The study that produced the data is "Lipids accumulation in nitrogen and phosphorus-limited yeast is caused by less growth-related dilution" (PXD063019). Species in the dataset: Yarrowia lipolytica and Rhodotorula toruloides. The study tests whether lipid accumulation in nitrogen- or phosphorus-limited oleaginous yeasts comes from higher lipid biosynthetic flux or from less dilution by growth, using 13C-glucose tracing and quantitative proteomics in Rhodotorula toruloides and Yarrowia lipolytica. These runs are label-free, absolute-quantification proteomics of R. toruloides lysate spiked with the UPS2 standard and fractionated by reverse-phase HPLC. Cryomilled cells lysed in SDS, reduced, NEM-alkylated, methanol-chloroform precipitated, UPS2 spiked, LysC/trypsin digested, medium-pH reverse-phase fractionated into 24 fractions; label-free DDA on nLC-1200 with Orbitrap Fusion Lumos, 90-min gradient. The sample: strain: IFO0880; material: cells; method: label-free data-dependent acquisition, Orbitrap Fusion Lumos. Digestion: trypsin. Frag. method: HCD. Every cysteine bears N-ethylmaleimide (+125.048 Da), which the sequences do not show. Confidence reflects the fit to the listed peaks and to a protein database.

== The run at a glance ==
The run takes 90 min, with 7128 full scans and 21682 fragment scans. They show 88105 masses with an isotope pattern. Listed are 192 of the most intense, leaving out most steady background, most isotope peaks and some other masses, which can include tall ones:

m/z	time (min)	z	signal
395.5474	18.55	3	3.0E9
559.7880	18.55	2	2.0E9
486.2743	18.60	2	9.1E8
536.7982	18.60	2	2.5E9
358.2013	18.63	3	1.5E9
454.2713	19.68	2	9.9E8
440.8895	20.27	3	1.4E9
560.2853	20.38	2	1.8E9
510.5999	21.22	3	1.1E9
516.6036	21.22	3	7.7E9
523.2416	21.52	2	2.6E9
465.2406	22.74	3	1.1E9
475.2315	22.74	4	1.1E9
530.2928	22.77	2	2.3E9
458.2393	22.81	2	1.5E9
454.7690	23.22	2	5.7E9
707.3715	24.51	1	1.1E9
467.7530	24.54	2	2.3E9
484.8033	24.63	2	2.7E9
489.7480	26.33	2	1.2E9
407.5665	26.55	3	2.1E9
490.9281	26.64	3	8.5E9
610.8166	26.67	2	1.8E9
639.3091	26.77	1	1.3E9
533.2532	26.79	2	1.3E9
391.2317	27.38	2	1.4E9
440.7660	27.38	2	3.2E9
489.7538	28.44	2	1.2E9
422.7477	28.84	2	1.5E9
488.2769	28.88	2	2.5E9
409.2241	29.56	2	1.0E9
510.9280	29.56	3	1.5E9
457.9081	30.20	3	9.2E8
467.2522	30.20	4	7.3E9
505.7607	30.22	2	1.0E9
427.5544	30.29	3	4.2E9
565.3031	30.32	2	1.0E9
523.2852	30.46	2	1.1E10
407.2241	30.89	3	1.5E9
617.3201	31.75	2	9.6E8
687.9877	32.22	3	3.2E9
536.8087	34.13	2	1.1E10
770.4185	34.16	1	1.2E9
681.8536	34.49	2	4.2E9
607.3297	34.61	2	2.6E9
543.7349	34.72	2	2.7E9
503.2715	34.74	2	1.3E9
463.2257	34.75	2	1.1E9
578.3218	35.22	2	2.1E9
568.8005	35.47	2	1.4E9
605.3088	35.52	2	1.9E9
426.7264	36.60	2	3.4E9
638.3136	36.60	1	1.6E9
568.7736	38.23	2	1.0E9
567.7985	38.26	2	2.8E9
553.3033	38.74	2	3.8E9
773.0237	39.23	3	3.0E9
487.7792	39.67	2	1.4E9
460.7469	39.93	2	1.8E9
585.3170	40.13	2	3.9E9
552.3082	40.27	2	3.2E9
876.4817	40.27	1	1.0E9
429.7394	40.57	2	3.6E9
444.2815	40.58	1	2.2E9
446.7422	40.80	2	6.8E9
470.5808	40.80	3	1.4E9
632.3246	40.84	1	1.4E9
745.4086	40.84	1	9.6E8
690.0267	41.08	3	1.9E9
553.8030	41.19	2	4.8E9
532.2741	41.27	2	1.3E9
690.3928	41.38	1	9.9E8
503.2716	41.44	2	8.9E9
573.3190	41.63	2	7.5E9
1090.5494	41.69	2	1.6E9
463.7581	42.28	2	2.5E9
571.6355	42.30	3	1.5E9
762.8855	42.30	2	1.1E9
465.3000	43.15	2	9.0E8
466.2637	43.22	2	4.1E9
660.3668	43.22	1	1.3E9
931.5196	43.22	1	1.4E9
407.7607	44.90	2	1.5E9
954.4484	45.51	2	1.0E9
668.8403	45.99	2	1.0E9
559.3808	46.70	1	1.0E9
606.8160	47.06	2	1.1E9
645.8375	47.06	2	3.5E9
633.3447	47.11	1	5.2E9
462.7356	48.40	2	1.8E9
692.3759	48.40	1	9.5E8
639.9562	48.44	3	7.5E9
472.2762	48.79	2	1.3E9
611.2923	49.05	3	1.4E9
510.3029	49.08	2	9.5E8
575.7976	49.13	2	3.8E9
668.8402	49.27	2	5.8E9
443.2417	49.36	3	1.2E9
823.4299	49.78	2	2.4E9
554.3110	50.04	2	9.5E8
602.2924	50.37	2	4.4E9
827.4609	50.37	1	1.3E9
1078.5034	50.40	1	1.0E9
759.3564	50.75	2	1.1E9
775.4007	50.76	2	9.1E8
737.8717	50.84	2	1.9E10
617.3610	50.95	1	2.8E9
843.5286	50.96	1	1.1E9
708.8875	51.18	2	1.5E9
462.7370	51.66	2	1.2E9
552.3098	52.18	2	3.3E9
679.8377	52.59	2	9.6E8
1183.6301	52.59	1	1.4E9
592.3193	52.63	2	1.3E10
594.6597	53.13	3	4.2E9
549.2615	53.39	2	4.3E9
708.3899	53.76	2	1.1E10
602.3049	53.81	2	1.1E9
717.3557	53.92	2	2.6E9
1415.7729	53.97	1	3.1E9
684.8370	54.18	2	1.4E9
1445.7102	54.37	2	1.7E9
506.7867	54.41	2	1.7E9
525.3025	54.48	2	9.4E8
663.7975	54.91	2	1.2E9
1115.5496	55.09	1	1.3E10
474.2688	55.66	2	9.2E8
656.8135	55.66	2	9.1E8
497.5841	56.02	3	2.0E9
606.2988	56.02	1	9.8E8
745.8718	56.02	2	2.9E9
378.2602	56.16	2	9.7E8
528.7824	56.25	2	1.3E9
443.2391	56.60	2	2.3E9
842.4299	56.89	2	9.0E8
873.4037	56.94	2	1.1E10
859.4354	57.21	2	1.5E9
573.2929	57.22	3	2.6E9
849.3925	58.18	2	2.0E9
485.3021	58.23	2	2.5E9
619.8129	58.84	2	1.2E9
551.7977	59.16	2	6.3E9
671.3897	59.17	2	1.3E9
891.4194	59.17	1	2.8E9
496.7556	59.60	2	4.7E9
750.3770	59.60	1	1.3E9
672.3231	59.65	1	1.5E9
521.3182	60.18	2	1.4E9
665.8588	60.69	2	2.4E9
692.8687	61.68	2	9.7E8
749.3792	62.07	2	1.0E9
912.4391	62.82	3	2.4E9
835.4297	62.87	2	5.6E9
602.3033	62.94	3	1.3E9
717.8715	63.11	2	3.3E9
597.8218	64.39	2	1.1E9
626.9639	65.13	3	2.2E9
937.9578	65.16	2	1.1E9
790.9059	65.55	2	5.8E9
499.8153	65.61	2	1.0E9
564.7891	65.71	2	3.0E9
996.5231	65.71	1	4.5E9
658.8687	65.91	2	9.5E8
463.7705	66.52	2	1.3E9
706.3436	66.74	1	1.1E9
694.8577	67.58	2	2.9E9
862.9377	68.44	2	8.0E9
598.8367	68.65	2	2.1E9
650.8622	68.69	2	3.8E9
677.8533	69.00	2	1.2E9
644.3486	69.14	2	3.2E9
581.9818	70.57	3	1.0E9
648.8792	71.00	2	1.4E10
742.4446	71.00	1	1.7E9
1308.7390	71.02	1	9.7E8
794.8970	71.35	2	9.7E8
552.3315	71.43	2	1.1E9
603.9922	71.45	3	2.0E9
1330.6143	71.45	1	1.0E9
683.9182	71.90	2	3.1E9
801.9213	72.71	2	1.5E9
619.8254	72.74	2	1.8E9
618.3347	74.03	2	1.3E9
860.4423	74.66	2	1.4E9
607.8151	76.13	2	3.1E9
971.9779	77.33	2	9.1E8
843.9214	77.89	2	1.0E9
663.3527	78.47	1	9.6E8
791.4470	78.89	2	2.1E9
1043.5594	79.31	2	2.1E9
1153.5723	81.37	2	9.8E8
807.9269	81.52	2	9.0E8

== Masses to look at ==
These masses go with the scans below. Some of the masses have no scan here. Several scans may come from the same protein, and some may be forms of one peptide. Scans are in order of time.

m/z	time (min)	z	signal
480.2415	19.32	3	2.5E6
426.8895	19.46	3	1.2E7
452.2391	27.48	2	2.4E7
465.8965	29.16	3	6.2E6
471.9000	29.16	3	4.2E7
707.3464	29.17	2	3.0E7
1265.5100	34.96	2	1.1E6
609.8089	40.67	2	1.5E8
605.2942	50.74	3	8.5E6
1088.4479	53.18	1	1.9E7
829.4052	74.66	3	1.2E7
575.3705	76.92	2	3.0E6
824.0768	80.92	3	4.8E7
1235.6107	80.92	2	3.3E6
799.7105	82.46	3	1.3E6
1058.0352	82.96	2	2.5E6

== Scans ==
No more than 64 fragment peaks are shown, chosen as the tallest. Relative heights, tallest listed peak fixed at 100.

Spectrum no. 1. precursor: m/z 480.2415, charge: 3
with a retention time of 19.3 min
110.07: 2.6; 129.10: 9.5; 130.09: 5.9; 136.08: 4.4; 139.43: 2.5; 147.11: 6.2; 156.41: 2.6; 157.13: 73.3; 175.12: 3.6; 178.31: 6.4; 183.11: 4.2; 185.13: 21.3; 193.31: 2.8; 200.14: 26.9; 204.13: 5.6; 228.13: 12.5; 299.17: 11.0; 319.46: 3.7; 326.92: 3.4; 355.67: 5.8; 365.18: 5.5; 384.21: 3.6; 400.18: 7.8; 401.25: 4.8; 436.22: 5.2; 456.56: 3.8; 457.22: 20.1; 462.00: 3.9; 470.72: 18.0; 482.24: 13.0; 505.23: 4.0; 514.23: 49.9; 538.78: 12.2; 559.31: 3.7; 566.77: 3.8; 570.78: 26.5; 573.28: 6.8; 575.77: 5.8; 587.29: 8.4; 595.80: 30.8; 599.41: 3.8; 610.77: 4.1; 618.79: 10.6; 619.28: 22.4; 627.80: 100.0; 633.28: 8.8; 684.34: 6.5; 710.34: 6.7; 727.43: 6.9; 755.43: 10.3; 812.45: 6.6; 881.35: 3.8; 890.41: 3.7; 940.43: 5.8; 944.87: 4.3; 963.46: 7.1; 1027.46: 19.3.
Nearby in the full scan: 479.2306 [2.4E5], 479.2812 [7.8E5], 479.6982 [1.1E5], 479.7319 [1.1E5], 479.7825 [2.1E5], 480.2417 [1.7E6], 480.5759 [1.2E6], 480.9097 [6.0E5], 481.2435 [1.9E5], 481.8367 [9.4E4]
Identified fragments:
- y1+, 147.11
- y3+, 365.18
- y4+, 436.22
- y5+, 573.28
- y6+, 710.34
- y6++, 355.67
- y8+, 940.43
- y8++, 470.72
- y9+, 1027.46
- y9++, 514.23
- y10++, 570.78
- y11++, 627.80
- y12++, 684.34
- y12+++, 456.56
- b2+, 185.13
- b3+, 299.17
- y1-H2O+, 129.10
- y1-NH3+, 130.09
- y9-CH4SO+, 963.46
- y9-CH4SO++, 482.24
- y9-H2O++, 505.23
- y10-CH4SO++, 538.78
- y11-CH4SO++, 595.80
- y11-H2O++, 618.79
- y11-NH3++, 619.28
- a2+, 157.13
- int. LN-CO, 200.14
- int. LN, 228.13
- immonium H, 110.07
Putative peptide: ALNLSTEHHAAM[Oxidation]K
Est. probability: 0.99

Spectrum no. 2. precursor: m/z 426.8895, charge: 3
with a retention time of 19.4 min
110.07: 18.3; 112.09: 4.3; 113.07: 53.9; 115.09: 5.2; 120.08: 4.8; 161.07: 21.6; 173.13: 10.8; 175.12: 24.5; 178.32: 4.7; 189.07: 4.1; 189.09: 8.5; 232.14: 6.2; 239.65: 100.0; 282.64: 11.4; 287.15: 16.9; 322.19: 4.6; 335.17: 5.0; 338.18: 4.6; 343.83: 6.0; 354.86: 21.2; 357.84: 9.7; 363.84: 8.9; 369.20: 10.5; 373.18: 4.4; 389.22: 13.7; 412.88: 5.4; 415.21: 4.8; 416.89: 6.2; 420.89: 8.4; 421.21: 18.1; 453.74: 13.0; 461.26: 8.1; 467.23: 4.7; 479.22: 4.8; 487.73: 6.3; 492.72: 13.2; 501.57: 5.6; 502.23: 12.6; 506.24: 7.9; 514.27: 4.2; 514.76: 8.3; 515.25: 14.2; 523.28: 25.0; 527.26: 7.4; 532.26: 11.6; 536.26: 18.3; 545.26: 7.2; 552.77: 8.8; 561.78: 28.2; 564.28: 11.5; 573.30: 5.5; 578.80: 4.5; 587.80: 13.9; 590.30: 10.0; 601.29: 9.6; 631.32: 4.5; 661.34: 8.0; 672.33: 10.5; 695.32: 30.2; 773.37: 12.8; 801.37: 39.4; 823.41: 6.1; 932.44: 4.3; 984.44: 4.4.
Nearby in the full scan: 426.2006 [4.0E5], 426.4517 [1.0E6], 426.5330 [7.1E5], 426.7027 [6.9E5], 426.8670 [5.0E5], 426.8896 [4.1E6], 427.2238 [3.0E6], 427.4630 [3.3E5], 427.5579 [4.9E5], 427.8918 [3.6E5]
Identified fragments:
- y1+, 175.12
- y3++, 239.65
- y6++, 389.22
- y7++, 453.74
- y8+++, 354.86
- b3+, 373.18
- b4+, 502.23
- b5+, 601.29
- b6+, 672.33
- b7+, 801.37
- b9++, 552.77
- y3-NH3+, 461.26
- y4-NH3+, 590.30
- y5-NH3+, 661.34
- y8-NH3++, 523.28
- y9-NH3++, 587.80
- a2+, 189.09
- a5+, 573.30
- a7+, 773.37
- parent-H2O+++, 420.89
- parent-NH3+++, 421.21
- immonium R-NH3, 112.09
- immonium F, 120.08
Putative peptide: SEREVAEFRR
Est. probability: 0.99

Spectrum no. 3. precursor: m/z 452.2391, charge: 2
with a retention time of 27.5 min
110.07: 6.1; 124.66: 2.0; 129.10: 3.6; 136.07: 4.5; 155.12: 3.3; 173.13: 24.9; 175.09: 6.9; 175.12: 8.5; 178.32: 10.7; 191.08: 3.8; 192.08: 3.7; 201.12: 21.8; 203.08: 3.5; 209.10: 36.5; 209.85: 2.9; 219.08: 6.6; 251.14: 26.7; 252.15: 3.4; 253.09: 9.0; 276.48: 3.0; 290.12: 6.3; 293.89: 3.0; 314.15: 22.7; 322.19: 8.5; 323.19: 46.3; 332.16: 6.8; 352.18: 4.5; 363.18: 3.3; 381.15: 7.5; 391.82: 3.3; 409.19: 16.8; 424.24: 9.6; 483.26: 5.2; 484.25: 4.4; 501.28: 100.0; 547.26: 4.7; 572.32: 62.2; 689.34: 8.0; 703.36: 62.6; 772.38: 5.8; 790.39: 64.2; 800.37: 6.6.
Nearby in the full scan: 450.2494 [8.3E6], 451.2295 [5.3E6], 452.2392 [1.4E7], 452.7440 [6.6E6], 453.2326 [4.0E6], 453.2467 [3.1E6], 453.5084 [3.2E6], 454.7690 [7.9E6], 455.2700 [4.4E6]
Identified fragments:
- y1+, 175.12
- y4+, 501.28
- y4++, 251.14
- y5+, 572.32
- y6+, 703.36
- y6++, 352.18
- y7+, 790.39
- b2+, 201.12
- b3+, 332.16
- y4-H2O+, 483.26
- y4-NH3+, 484.25
- y7-H2O+, 772.38
- b3-H2O+, 314.15
- a2+, 173.13
- int. MA-CO, 175.09
- int. SM-CO, 191.08
- int. MA, 203.08
- int. SM, 219.08
- int. SMA, 290.12
Putative peptide: LSMAPTQR
Est. probability: 0.99

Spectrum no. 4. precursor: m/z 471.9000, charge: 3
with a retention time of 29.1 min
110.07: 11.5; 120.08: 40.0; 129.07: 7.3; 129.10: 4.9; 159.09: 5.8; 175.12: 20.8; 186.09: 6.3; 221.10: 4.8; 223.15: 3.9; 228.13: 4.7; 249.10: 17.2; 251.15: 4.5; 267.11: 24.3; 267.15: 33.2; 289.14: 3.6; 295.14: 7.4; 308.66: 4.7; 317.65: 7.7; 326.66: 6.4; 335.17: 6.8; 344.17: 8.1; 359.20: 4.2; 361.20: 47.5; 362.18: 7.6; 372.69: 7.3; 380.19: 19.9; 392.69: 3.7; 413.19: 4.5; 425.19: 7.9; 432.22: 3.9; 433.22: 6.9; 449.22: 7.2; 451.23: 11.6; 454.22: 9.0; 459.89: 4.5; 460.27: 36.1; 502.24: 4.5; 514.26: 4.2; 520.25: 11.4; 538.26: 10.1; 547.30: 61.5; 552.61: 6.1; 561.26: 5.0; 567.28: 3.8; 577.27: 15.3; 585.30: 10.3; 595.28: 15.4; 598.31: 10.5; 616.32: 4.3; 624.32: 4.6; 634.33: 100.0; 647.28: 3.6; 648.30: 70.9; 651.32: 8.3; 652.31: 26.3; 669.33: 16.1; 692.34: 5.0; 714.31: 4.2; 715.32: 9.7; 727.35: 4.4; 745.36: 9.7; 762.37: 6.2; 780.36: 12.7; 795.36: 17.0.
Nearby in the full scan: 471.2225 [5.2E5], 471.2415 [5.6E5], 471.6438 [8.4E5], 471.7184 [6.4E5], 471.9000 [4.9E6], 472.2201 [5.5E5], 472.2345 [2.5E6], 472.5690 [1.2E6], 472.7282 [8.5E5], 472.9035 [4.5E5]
Identified fragments:
- y1+, 175.12
- y2+, 361.20
- y3+, 460.27
- y4+, 547.30
- y5+, 634.33
- b2+, 267.11
- b3+, 380.19
- b4+, 451.23
- b5+, 538.26
- b6+, 595.28
- b7+, 652.31
- b7++, 326.66
- b8+, 780.36
- y2-NH3+, 344.17
- y5-H2O+, 616.32
- y5-H2O++, 308.66
- y6-NH3+, 745.36
- y6-H2O++, 372.69
- b2-H2O+, 249.10
- b3-H2O+, 362.18
- b4-H2O+, 433.22
- b5-H2O+, 520.25
- b6-H2O+, 577.27
- b6-H2O++, 289.14
- b7-H2O++, 317.65
- b9-H2O++, 425.19
- int. GQ, 186.09
- int. HI-CO, 223.15
- int. HI, 251.15
- immonium H, 110.07
- immonium W, 159.09
Putative peptide: EHIASGGQSSVWR
Est. probability: 0.99

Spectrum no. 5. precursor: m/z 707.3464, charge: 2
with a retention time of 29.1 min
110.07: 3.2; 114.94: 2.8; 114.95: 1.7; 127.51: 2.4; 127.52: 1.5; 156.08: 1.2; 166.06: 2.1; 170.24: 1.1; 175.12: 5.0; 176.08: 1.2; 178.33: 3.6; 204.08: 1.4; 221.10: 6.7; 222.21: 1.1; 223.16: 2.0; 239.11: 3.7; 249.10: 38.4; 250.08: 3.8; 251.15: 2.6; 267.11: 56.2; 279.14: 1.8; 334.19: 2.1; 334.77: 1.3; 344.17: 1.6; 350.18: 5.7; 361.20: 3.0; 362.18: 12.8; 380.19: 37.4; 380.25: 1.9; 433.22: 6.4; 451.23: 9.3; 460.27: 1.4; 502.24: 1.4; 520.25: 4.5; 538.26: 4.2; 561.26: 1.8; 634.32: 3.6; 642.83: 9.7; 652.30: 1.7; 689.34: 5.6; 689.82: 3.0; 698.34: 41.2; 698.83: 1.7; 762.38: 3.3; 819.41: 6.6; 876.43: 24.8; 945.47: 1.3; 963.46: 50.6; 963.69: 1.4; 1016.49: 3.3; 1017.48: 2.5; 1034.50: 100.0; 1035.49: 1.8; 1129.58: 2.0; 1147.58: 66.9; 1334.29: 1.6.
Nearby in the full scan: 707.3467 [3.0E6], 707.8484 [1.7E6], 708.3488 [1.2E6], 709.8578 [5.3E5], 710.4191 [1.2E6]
Same neutral mass as scan 4, at another charge and at about the same time. Recurring here: that scan's b3+, b4+, b5+, b7+, y1+, y2+, y3+ and y5+.
Identified fragments:
- y1+, 175.12
- y2+, 361.20
- y3+, 460.27
- y5+, 634.32
- y6+, 762.38
- y7+, 819.41
- y8+, 876.43
- y9+, 963.46
- y10+, 1034.50
- y11+, 1147.58
- y12++, 642.83
- b2+, 267.11
- b3+, 380.19
- b4+, 451.23
- b5+, 538.26
- b7+, 652.30
- y2-NH3+, 344.17
- y10-H2O+, 1016.49
- y10-NH3+, 1017.48
- y11-H2O+, 1129.58
- b2-H2O+, 249.10
- b3-H2O+, 362.18
- b4-H2O+, 433.22
- b5-H2O+, 520.25
- b11-H2O+, 1035.49
- a2+, 239.11
- parent-H2O++, 698.34
- parent-NH3++, 698.83
- int. HI-CO, 223.16
- int. HI, 251.15
- immonium H, 110.07
Putative peptide: EHIASGGQSSVWR
Est. probability: 0.99

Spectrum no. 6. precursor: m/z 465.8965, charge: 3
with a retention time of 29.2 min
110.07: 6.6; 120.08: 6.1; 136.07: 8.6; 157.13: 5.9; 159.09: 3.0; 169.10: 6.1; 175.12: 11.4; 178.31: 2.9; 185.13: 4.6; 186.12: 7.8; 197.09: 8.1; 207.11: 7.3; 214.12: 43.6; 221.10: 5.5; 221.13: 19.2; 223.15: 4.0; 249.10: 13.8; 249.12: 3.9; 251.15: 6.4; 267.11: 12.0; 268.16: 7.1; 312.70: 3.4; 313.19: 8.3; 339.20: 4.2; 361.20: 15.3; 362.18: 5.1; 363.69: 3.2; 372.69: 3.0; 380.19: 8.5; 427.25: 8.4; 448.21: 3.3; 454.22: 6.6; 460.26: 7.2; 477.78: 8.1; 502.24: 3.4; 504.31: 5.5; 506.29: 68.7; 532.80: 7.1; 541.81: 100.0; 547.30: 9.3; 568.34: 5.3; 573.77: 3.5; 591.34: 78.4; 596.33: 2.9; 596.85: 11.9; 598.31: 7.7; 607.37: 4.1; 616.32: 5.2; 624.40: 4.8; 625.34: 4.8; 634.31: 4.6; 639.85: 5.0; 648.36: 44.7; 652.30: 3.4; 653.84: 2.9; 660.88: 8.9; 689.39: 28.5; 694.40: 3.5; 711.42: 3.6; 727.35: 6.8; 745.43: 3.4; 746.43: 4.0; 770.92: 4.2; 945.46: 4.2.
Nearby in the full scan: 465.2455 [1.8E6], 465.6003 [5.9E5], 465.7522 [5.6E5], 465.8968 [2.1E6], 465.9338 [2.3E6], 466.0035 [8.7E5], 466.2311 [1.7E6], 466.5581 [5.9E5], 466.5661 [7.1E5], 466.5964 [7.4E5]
Against scan 4, the neutral mass is about 18.01 Da lighter. Shared peaks include scan 4's b2+, b3+, b7+, y1+, y2+, y3+ and y4+. Moved by the same mass: that scan's y5+ to 616.32.
Identified fragments:
- y1+, 175.12
- y2+, 361.20
- y3+, 460.26
- y4+, 547.30
- y5+, 616.32
- y6++, 372.69
- y9+, 945.46
- b2+, 267.11
- b3+, 380.19
- b7+, 652.30
- y5-H2O+, 598.31
- y6-NH3+, 727.35
- y6-H2O++, 363.69
- b2-H2O+, 249.10
- b3-H2O+, 362.18
- immonium H, 110.07
- immonium W, 159.09
Putative peptide: EHIASGGQS[Dehydrated]SVWR
Est. probability: 0.85
Could also be: something else [0.15]

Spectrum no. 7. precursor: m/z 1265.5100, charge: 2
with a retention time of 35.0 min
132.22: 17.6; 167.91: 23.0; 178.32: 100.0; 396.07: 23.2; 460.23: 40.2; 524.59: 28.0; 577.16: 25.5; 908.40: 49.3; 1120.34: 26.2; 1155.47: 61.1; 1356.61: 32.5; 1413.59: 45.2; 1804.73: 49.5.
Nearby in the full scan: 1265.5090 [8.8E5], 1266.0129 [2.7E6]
Identified fragments:
- y6+, 460.23
- y12+, 908.40
- y19+, 1413.59
- y24+, 1804.73
- y31++, 1155.47
Putative peptide: GYGGGGGGYGGGGYGGGGGGYGGGGGYGGGGGR
Est. probability: 0.60
Could also be: something else [0.40]

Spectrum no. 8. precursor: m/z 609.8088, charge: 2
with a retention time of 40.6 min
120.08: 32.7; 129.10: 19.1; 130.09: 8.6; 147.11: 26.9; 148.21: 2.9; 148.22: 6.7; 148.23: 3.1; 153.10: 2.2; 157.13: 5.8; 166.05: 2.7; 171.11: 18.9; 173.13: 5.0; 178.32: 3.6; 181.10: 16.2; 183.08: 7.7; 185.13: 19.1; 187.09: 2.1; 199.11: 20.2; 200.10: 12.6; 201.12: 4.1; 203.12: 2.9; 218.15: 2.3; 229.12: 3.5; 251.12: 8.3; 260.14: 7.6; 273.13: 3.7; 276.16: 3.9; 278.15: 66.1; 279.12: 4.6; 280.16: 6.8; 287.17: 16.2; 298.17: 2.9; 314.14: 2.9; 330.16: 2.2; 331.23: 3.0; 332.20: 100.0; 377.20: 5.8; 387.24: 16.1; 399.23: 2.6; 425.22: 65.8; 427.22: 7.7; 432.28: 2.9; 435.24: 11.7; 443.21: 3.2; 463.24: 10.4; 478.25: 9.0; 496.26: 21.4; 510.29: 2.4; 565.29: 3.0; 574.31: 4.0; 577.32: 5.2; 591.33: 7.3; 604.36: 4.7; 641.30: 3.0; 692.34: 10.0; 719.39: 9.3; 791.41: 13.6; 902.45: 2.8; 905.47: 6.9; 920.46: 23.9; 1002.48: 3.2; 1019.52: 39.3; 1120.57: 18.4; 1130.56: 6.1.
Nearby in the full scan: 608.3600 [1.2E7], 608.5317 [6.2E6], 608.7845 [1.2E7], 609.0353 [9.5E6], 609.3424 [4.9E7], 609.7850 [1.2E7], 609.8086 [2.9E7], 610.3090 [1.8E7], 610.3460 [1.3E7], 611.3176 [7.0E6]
Identified fragments:
- y1+, 147.11
- y2+, 218.15
- y3+, 331.23
- y4+, 432.28
- y6+, 604.36
- y7+, 719.39
- y8+, 905.47
- y9+, 1019.52
- b2+, 200.10
- b3+, 314.14
- y1-H2O+, 129.10
- y1-NH3+, 130.09
- y2-NH3+, 201.12
- y9-NH3+, 1002.48
- y10-H2O++, 565.29
- b2-NH3+, 183.08
Putative peptide: AQNWDTATLAK
Est. probability: 0.99

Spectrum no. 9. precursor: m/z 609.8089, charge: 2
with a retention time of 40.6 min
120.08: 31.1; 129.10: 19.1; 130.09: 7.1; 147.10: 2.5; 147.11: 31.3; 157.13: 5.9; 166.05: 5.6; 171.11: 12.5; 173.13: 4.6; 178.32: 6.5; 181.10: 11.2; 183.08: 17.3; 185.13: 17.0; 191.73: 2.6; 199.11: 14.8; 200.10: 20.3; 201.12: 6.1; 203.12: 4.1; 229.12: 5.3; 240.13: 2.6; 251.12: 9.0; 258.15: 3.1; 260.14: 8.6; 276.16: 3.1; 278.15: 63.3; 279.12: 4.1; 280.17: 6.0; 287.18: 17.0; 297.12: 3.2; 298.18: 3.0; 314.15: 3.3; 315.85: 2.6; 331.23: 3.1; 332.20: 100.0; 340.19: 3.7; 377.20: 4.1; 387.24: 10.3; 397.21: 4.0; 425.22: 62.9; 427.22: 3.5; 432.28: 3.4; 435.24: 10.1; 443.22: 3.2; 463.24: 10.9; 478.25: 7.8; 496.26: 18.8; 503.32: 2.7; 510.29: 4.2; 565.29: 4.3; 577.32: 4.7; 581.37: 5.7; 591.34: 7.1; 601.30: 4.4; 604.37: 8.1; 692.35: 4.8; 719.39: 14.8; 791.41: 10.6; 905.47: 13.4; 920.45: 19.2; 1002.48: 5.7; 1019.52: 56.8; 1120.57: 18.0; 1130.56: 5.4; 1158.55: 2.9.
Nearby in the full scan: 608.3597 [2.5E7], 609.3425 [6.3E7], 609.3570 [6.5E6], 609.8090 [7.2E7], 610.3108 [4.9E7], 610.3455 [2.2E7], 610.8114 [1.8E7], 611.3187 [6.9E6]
The same precursor as scan 8 and at about the same time. The peaks in common include scan 8's b3+, y1+, y3+, y4+, y6+, y7+, y8+ and y9+.
Identified fragments:
- y1+, 147.11
- y3+, 331.23
- y4+, 432.28
- y5+, 503.32
- y6+, 604.37
- y7+, 719.39
- y8+, 905.47
- y9+, 1019.52
- b2+, 200.10
- b3+, 314.15
- y1-H2O+, 129.10
- y1-NH3+, 130.09
- y2-NH3+, 201.12
- y10-NH3+, 1130.56
- y10-H2O++, 565.29
- b2-NH3+, 183.08
- parent-NH3++, 601.30
Putative peptide: AQNWDTATLAK
Est. probability: 0.99

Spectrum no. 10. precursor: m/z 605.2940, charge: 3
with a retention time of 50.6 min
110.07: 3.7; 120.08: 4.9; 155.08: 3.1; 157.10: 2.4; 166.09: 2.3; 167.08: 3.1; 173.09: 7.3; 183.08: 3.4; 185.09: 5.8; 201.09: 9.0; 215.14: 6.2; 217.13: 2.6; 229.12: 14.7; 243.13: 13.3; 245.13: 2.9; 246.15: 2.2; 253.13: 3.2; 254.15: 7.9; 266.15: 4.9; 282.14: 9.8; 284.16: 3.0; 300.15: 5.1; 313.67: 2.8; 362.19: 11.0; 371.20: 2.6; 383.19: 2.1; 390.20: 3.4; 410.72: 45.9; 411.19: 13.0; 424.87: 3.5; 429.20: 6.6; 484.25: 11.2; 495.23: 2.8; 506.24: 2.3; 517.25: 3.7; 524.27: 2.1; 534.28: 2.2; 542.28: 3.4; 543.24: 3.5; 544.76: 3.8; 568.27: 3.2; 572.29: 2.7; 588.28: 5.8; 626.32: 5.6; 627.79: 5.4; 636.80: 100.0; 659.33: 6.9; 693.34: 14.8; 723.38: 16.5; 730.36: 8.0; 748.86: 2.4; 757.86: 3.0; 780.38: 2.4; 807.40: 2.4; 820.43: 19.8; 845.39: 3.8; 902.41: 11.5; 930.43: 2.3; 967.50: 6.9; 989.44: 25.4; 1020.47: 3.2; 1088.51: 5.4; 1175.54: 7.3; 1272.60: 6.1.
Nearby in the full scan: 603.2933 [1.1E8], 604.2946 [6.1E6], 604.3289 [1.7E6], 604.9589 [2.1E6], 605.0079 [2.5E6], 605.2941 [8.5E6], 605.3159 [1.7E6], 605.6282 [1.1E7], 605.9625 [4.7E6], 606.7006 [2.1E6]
Identified fragments:
- y2+, 253.13
- y4+, 572.29
- y5+, 659.33
- y6+, 730.36
- y7+, 845.39
- y8+, 902.41
- y9+, 989.44
- y9++, 495.23
- y10+, 1088.51
- y10++, 544.76
- y11+, 1175.54
- y11++, 588.28
- y12+, 1272.60
- y12++, 636.80
- y13++, 693.34
- y14++, 757.86
- y15++, 807.40
- b2+, 201.09
- b3+, 300.15
- b4+, 429.20
- b5+, 542.28
- y12-H2O++, 627.79
- y14-H2O++, 748.86
- b2-H2O+, 183.08
- b3-H2O+, 282.14
- b4-H2O+, 411.19
- b5-H2O+, 524.27
- a2+, 173.09
- int. PS-CO, 157.10
- int. PS-H2O, 167.08
- int. PS, 185.09
- int. EI-CO, 215.14
- int. VE, 229.12
- int. EI, 243.13
- int. PSV-H2O, 266.15
- int. PSV, 284.16
- int. PSVS, 371.20
- int. PSVSGD, 543.24
- immonium H, 110.07
Putative peptide: EAVEIPSVSGDASYRPH
Est. probability: 0.99

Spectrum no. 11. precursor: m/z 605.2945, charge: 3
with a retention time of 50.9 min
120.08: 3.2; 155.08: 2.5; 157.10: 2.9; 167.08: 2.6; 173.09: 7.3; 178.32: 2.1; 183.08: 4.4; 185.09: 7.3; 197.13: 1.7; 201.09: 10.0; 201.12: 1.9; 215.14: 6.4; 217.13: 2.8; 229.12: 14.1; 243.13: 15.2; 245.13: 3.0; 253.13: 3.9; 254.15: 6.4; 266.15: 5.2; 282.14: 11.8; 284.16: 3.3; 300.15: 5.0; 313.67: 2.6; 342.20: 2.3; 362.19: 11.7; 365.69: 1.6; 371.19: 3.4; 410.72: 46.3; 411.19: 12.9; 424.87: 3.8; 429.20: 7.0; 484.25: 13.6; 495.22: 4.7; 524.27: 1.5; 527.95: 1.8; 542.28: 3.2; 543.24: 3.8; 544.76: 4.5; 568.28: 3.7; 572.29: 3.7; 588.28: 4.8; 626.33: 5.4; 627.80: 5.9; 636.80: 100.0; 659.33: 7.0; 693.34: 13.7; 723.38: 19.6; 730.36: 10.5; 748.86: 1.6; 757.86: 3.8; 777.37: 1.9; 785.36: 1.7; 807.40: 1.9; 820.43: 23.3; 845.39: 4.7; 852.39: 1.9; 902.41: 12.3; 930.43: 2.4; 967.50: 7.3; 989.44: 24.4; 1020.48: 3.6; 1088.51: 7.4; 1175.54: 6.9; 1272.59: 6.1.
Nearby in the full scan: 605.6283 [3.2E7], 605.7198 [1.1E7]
Same precursor as scan 10 and at about the same time. The peaks in common include scan 10's y10++, y11+, y11++, y12+, y12++, y13++, y14++ and y15++.
Identified fragments:
- y2+, 253.13
- y4+, 572.29
- y5+, 659.33
- y6+, 730.36
- y6++, 365.69
- y7+, 845.39
- y8+, 902.41
- y9+, 989.44
- y9++, 495.22
- y10+, 1088.51
- y10++, 544.76
- y11+, 1175.54
- y11++, 588.28
- y12+, 1272.59
- y12++, 636.80
- y13++, 693.34
- y14++, 757.86
- y15++, 807.40
- b2+, 201.09
- b3+, 300.15
- b4+, 429.20
- b5+, 542.28
- y12-H2O++, 627.80
- y14-H2O++, 748.86
- b2-H2O+, 183.08
- b3-H2O+, 282.14
- b4-H2O+, 411.19
- b5-H2O+, 524.27
- a2+, 173.09
- int. PS-CO, 157.10
- int. PS-H2O, 167.08
- int. PS, 185.09
- int. VE-CO, 201.12
- int. EI-CO, 215.14
- int. VE, 229.12
- int. EI, 243.13
- int. PSV-H2O, 266.15
- int. PSV, 284.16
- int. VEI, 342.20
- int. PSVS, 371.19
- int. PSVSGD, 543.24
Putative peptide: EAVEIPSVSGDASYRPH
Est. probability: 0.99

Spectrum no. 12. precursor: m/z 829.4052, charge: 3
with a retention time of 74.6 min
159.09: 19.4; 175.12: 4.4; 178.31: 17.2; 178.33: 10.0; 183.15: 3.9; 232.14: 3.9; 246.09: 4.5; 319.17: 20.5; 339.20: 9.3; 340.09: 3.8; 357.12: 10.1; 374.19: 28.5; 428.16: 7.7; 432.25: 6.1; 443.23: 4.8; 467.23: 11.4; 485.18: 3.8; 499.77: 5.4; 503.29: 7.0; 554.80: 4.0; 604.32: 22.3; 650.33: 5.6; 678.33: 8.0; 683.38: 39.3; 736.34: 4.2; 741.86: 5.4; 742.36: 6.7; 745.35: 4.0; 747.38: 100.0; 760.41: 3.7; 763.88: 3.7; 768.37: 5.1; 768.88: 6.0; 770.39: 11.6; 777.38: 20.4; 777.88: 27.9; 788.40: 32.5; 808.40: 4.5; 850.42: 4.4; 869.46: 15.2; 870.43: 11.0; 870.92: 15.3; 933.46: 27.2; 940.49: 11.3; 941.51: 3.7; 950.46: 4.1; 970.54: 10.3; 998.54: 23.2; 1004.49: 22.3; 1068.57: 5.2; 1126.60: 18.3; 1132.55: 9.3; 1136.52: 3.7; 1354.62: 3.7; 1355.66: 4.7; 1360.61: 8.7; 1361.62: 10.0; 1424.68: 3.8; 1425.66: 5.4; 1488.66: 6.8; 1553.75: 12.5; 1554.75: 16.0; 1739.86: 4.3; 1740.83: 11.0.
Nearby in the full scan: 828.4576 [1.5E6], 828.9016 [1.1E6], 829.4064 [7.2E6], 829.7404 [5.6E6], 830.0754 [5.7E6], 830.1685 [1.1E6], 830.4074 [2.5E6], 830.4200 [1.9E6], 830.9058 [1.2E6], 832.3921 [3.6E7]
Identified fragments:
- y1+, 175.12
- y2+, 232.14
- y3+, 319.17
- y4+, 432.25
- y5+, 503.29
- y6+, 650.33
- y7+, 747.38
- y7++, 374.19
- y8+, 933.46
- y8++, 467.23
- y9+, 1004.49
- y10+, 1132.55
- y11+, 1360.61
- y12+, 1488.66
- b6+, 604.32
- b8+, 788.40
- b9++, 443.23
- b10+, 998.54
- b10++, 499.77
- b11+, 1126.60
- b13++, 741.86
- b14+, 1553.75
- b14++, 777.38
- y7-CH4SO+, 683.38
- y8-CH4SO+, 869.46
- y12-CH4SO+, 1424.68
- b8-H2O+, 770.39
- b11-H2O++, 554.80
- b14-H2O++, 768.37
- a8+, 760.41
- a10+, 970.54
- int. PIQ, 339.20
- int. QC, 357.12
- int. CQA, 428.16
- int. QCQ, 485.18
- immonium W, 159.09
- b13++ isotope, 742.36
- b14++ isotope, 777.88
- b14+ isotope, 1554.75
Putative peptide: RAGFTAPSPIQCQAWPM[Oxidation]ALSGR
Est. probability: 0.99

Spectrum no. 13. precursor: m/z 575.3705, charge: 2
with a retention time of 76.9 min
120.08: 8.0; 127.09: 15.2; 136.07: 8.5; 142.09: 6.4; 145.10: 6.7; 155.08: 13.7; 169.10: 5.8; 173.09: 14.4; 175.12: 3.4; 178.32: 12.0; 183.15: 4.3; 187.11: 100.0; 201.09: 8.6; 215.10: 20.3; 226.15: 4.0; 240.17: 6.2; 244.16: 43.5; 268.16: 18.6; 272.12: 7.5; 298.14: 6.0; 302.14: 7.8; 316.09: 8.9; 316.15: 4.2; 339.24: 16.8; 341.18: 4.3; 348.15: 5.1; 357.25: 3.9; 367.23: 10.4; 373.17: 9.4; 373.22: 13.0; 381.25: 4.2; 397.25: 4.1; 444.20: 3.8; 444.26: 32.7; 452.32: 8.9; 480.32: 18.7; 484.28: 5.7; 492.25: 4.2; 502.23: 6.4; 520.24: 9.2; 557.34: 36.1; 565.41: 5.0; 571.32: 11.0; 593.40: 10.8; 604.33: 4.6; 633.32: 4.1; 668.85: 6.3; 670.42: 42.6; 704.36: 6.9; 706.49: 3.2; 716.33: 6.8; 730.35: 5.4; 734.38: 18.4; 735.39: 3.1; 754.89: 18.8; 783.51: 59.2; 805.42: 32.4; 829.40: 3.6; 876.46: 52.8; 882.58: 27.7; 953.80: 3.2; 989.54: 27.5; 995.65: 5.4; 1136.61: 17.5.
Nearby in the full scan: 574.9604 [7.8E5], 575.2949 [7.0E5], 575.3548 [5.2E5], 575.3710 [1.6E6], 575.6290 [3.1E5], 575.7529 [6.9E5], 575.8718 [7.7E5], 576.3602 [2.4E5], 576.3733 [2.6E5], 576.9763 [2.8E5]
Identified fragments:
- y1+, 175.12
- y3+, 373.22
- y4+, 444.26
- y5+, 557.34
- y6+, 670.42
- y7+, 783.51
- y8+, 882.58
- y9+, 995.65
- b2+, 155.08
- b3+, 268.16
- b4+, 367.23
- b5+, 480.32
- b6+, 593.40
- b7+, 706.49
- a2+, 127.09
- a3+, 240.17
- a4+, 339.24
- a5+, 452.32
Putative peptide: GPIVLILAPTR
Est. probability: 0.99

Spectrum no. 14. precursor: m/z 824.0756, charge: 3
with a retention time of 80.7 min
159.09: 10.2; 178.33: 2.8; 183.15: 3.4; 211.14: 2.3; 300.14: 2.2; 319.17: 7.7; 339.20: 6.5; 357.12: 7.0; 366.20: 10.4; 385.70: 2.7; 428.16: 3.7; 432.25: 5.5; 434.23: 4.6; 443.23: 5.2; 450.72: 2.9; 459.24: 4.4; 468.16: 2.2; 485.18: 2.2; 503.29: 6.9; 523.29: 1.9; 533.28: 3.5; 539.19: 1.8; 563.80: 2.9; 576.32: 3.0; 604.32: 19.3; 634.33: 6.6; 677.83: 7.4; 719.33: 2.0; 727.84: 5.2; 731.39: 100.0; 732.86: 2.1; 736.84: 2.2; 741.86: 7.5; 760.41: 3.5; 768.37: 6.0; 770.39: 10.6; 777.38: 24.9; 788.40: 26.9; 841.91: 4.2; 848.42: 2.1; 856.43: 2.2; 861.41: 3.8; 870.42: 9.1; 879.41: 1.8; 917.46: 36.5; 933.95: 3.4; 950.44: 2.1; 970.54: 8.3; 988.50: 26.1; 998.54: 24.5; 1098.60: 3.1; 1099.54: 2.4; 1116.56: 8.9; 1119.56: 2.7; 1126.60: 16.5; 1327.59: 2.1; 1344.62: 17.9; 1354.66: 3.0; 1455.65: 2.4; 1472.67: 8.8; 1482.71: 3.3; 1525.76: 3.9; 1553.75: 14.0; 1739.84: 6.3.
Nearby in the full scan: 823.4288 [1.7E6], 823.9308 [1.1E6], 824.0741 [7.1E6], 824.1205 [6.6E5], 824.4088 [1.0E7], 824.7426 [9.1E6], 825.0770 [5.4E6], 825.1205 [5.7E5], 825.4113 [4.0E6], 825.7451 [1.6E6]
Relative to scan 12, the neutral mass is about 15.99 Da lighter. Recurring here: scan 12's b10+, b11+, b13++, b14+, b14++, y3+, y4+ and y5+. Shifted by that mass, divided by the ion's charge: that scan's y6+ to 634.33, y7+ to 731.39, y7++ to 366.20, y8+ to 917.46, y8++ to 459.24.
Identified fragments:
- y3+, 319.17
- y4+, 432.25
- y5+, 503.29
- y6+, 634.33
- y7+, 731.39
- y7++, 366.20
- y8+, 917.46
- y8++, 459.24
- y9+, 988.50
- y10+, 1116.56
- y11+, 1344.62
- y12+, 1472.67
- y12++, 736.84
- y14++, 841.91
- y16++, 933.95
- b5+, 533.28
- b6+, 604.32
- b8+, 788.40
- b9++, 443.23
- b10+, 998.54
- b11+, 1126.60
- b11++, 563.80
- b12+, 1354.66
- b12++, 677.83
- b13+, 1482.71
- b13++, 741.86
- b14+, 1553.75
- b14++, 777.38
- b15+, 1739.84
- b15++, 870.42
- y8-NH3++, 450.72
- y10-NH3+, 1099.54
- y11-NH3+, 1327.59
- y12-NH3+, 1455.65
- y12-H2O++, 727.84
- b8-H2O+, 770.39
- b8-H2O++, 385.70
- b9-H2O++, 434.23
- b13-H2O++, 732.86
- b14-H2O++, 768.37
- b15-H2O++, 861.41
- a6+, 576.32
- a8+, 760.41
- a10+, 970.54
- a11+, 1098.60
- a14+, 1525.76
- int. PI-CO, 183.15
- int. PI, 211.14
- int. PMA, 300.14
- int. PIQ, 339.20
- int. QC, 357.12
- int. CQA, 428.16
- int. QCQ, 485.18
- int. PSPIQ, 523.29
- immonium W, 159.09
Putative peptide: RAGFTAPSPIQCQAWPMALSGR
Est. probability: 0.99

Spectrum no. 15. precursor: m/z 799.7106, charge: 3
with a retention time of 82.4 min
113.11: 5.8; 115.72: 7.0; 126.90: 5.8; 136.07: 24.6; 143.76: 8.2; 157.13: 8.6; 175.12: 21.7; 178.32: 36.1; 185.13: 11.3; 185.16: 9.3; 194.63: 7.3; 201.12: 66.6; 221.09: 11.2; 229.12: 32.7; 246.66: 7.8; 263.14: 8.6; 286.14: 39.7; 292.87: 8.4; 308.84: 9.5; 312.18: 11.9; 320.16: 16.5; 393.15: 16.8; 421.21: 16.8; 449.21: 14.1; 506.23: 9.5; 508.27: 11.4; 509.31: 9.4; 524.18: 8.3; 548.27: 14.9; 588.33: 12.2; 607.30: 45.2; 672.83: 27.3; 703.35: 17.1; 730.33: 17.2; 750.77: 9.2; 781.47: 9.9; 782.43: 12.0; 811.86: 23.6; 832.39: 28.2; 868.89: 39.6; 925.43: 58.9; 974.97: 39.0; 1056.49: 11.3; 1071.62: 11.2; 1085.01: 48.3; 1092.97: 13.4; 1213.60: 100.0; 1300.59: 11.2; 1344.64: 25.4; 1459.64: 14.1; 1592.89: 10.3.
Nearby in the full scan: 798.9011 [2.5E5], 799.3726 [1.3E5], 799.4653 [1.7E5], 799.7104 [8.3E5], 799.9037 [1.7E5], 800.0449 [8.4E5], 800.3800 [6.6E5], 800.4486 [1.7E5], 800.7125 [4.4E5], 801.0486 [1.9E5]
Identified fragments:
- y1+, 175.12
- y2+, 312.18
- y4+, 588.33
- y5+, 703.35
- y6+, 832.39
- y10+, 1213.60
- y10++, 607.30
- y11+, 1344.64
- y11++, 672.83
- y12+, 1459.64
- y12++, 730.33
- y13++, 811.86
- y14++, 868.89
- y15++, 925.43
- y16++, 974.97
- y17++, 1056.49
- y18++, 1085.01
- b2+, 229.12
- b3+, 286.14
- b4+, 449.21
- b5+, 548.27
- a2+, 201.12
- a4+, 421.21
- int. GY, 221.09
- int. YV, 263.14
- int. GYV, 320.16
- int. INYD, 506.23
- immonium Y, 136.07
Putative peptide: DIGYVINYDMPNGIEDYIHR
Est. probability: 0.99

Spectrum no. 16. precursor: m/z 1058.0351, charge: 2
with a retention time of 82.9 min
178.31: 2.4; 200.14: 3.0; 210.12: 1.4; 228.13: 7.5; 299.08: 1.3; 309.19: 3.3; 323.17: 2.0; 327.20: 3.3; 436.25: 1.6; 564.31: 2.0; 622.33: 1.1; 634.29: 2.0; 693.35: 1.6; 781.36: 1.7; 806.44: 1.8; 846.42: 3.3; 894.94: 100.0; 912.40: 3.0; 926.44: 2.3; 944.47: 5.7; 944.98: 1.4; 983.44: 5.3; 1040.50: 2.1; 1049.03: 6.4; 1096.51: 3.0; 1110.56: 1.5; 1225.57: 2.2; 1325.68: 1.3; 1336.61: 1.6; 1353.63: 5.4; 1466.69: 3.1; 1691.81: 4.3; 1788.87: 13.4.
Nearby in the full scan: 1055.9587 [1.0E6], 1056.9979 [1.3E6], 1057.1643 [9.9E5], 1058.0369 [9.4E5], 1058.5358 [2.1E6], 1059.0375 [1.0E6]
Identified fragments:
- y8+, 634.29
- y9+, 781.36
- y10+, 912.40
- y11+, 983.44
- y12+, 1096.51
- y13+, 1225.57
- y14+, 1353.63
- y15+, 1466.69
- y17+, 1691.81
- y17++, 846.42
- y18+, 1788.87
- y18++, 894.94
- y19++, 944.47
- b2+, 228.13
- b3+, 327.20
- y14-NH3+, 1336.61
- b2-H2O+, 210.12
- b3-H2O+, 309.19
- a2+, 200.14
- parent-H2O++, 1049.03
- int. PPQ, 323.17
- int. PPQL, 436.25
- int. PPQLQ, 564.31
- int. PPQLQE, 693.35
Putative peptide: QVVPPQLQEIAMFSSGGGGGR
Est. probability: 0.99

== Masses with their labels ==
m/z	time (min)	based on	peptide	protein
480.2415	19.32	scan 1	ALNLSTEHHAAM[Oxidation]K	RHTO0S11e06920g1_1 (A0A061BDK9)
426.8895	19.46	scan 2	SEREVAEFRR	RNA helicase (A0A0K3CLW6)
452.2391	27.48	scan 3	LSMAPTQR	RHTO0S11e06920g1_1 (A0A061BDK9)
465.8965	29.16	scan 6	EHIASGGQS[Dehydrated]SVWR	RHTO0S11e06920g1_1 (A0A061BDK9)
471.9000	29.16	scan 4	EHIASGGQSSVWR	RHTO0S11e06920g1_1 (A0A061BDK9)
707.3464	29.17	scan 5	EHIASGGQSSVWR	RHTO0S11e06920g1_1 (A0A061BDK9)
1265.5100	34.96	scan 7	GYGGGGGGYGGGGYGGGGGGYGGGGGYGGGGGR (uncertain)	RNA helicase (A0A0K3CLW6), if the peptide is right
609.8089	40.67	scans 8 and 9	AQNWDTATLAK	RNA helicase (A0A0K3CLW6)
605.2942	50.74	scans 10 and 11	EAVEIPSVSGDASYRPH	Peptidase M20 dimerisation domain-containing protein (A0A2T0A026)
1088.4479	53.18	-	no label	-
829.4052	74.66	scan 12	RAGFTAPSPIQCQAWPM[Oxidation]ALSGR	RNA helicase (A0A0K3CLW6)
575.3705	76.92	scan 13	GPIVLILAPTR	RNA helicase (A0A0K3CLW6)
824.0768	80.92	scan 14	RAGFTAPSPIQCQAWPMALSGR	RNA helicase (A0A0K3CLW6)
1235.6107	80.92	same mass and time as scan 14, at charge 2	RAGFTAPSPIQCQAWPMALSGR	RNA helicase (A0A0K3CLW6)
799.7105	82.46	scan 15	DIGYVINYDMPNGIEDYIHR	RNA helicase (A0A0K3CLW6)
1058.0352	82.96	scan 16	QVVPPQLQEIAMFSSGGGGGR	RNA helicase (A0A0K3CLW6)

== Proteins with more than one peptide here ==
- Scans 1, 3, 4, 5 and 6: 3 peptides of RHTO0S11e06920g1_1 (RHTO0S_11e06920g, A0A061BDK9). These scans cover residues 19-44 and 384-391 of its 533 residues.
- Scans 2, 8, 9, 12, 13, 14, 15 and 16: 6 peptides of RNA helicase (FGENESH: predicted gene_14.60, A0A0K3CLW6). These scans cover residues 70-80, 96-105, 138-159, 194-204, 435-454 and 491-511 of its 556 residues. Scan 7 may belong here too.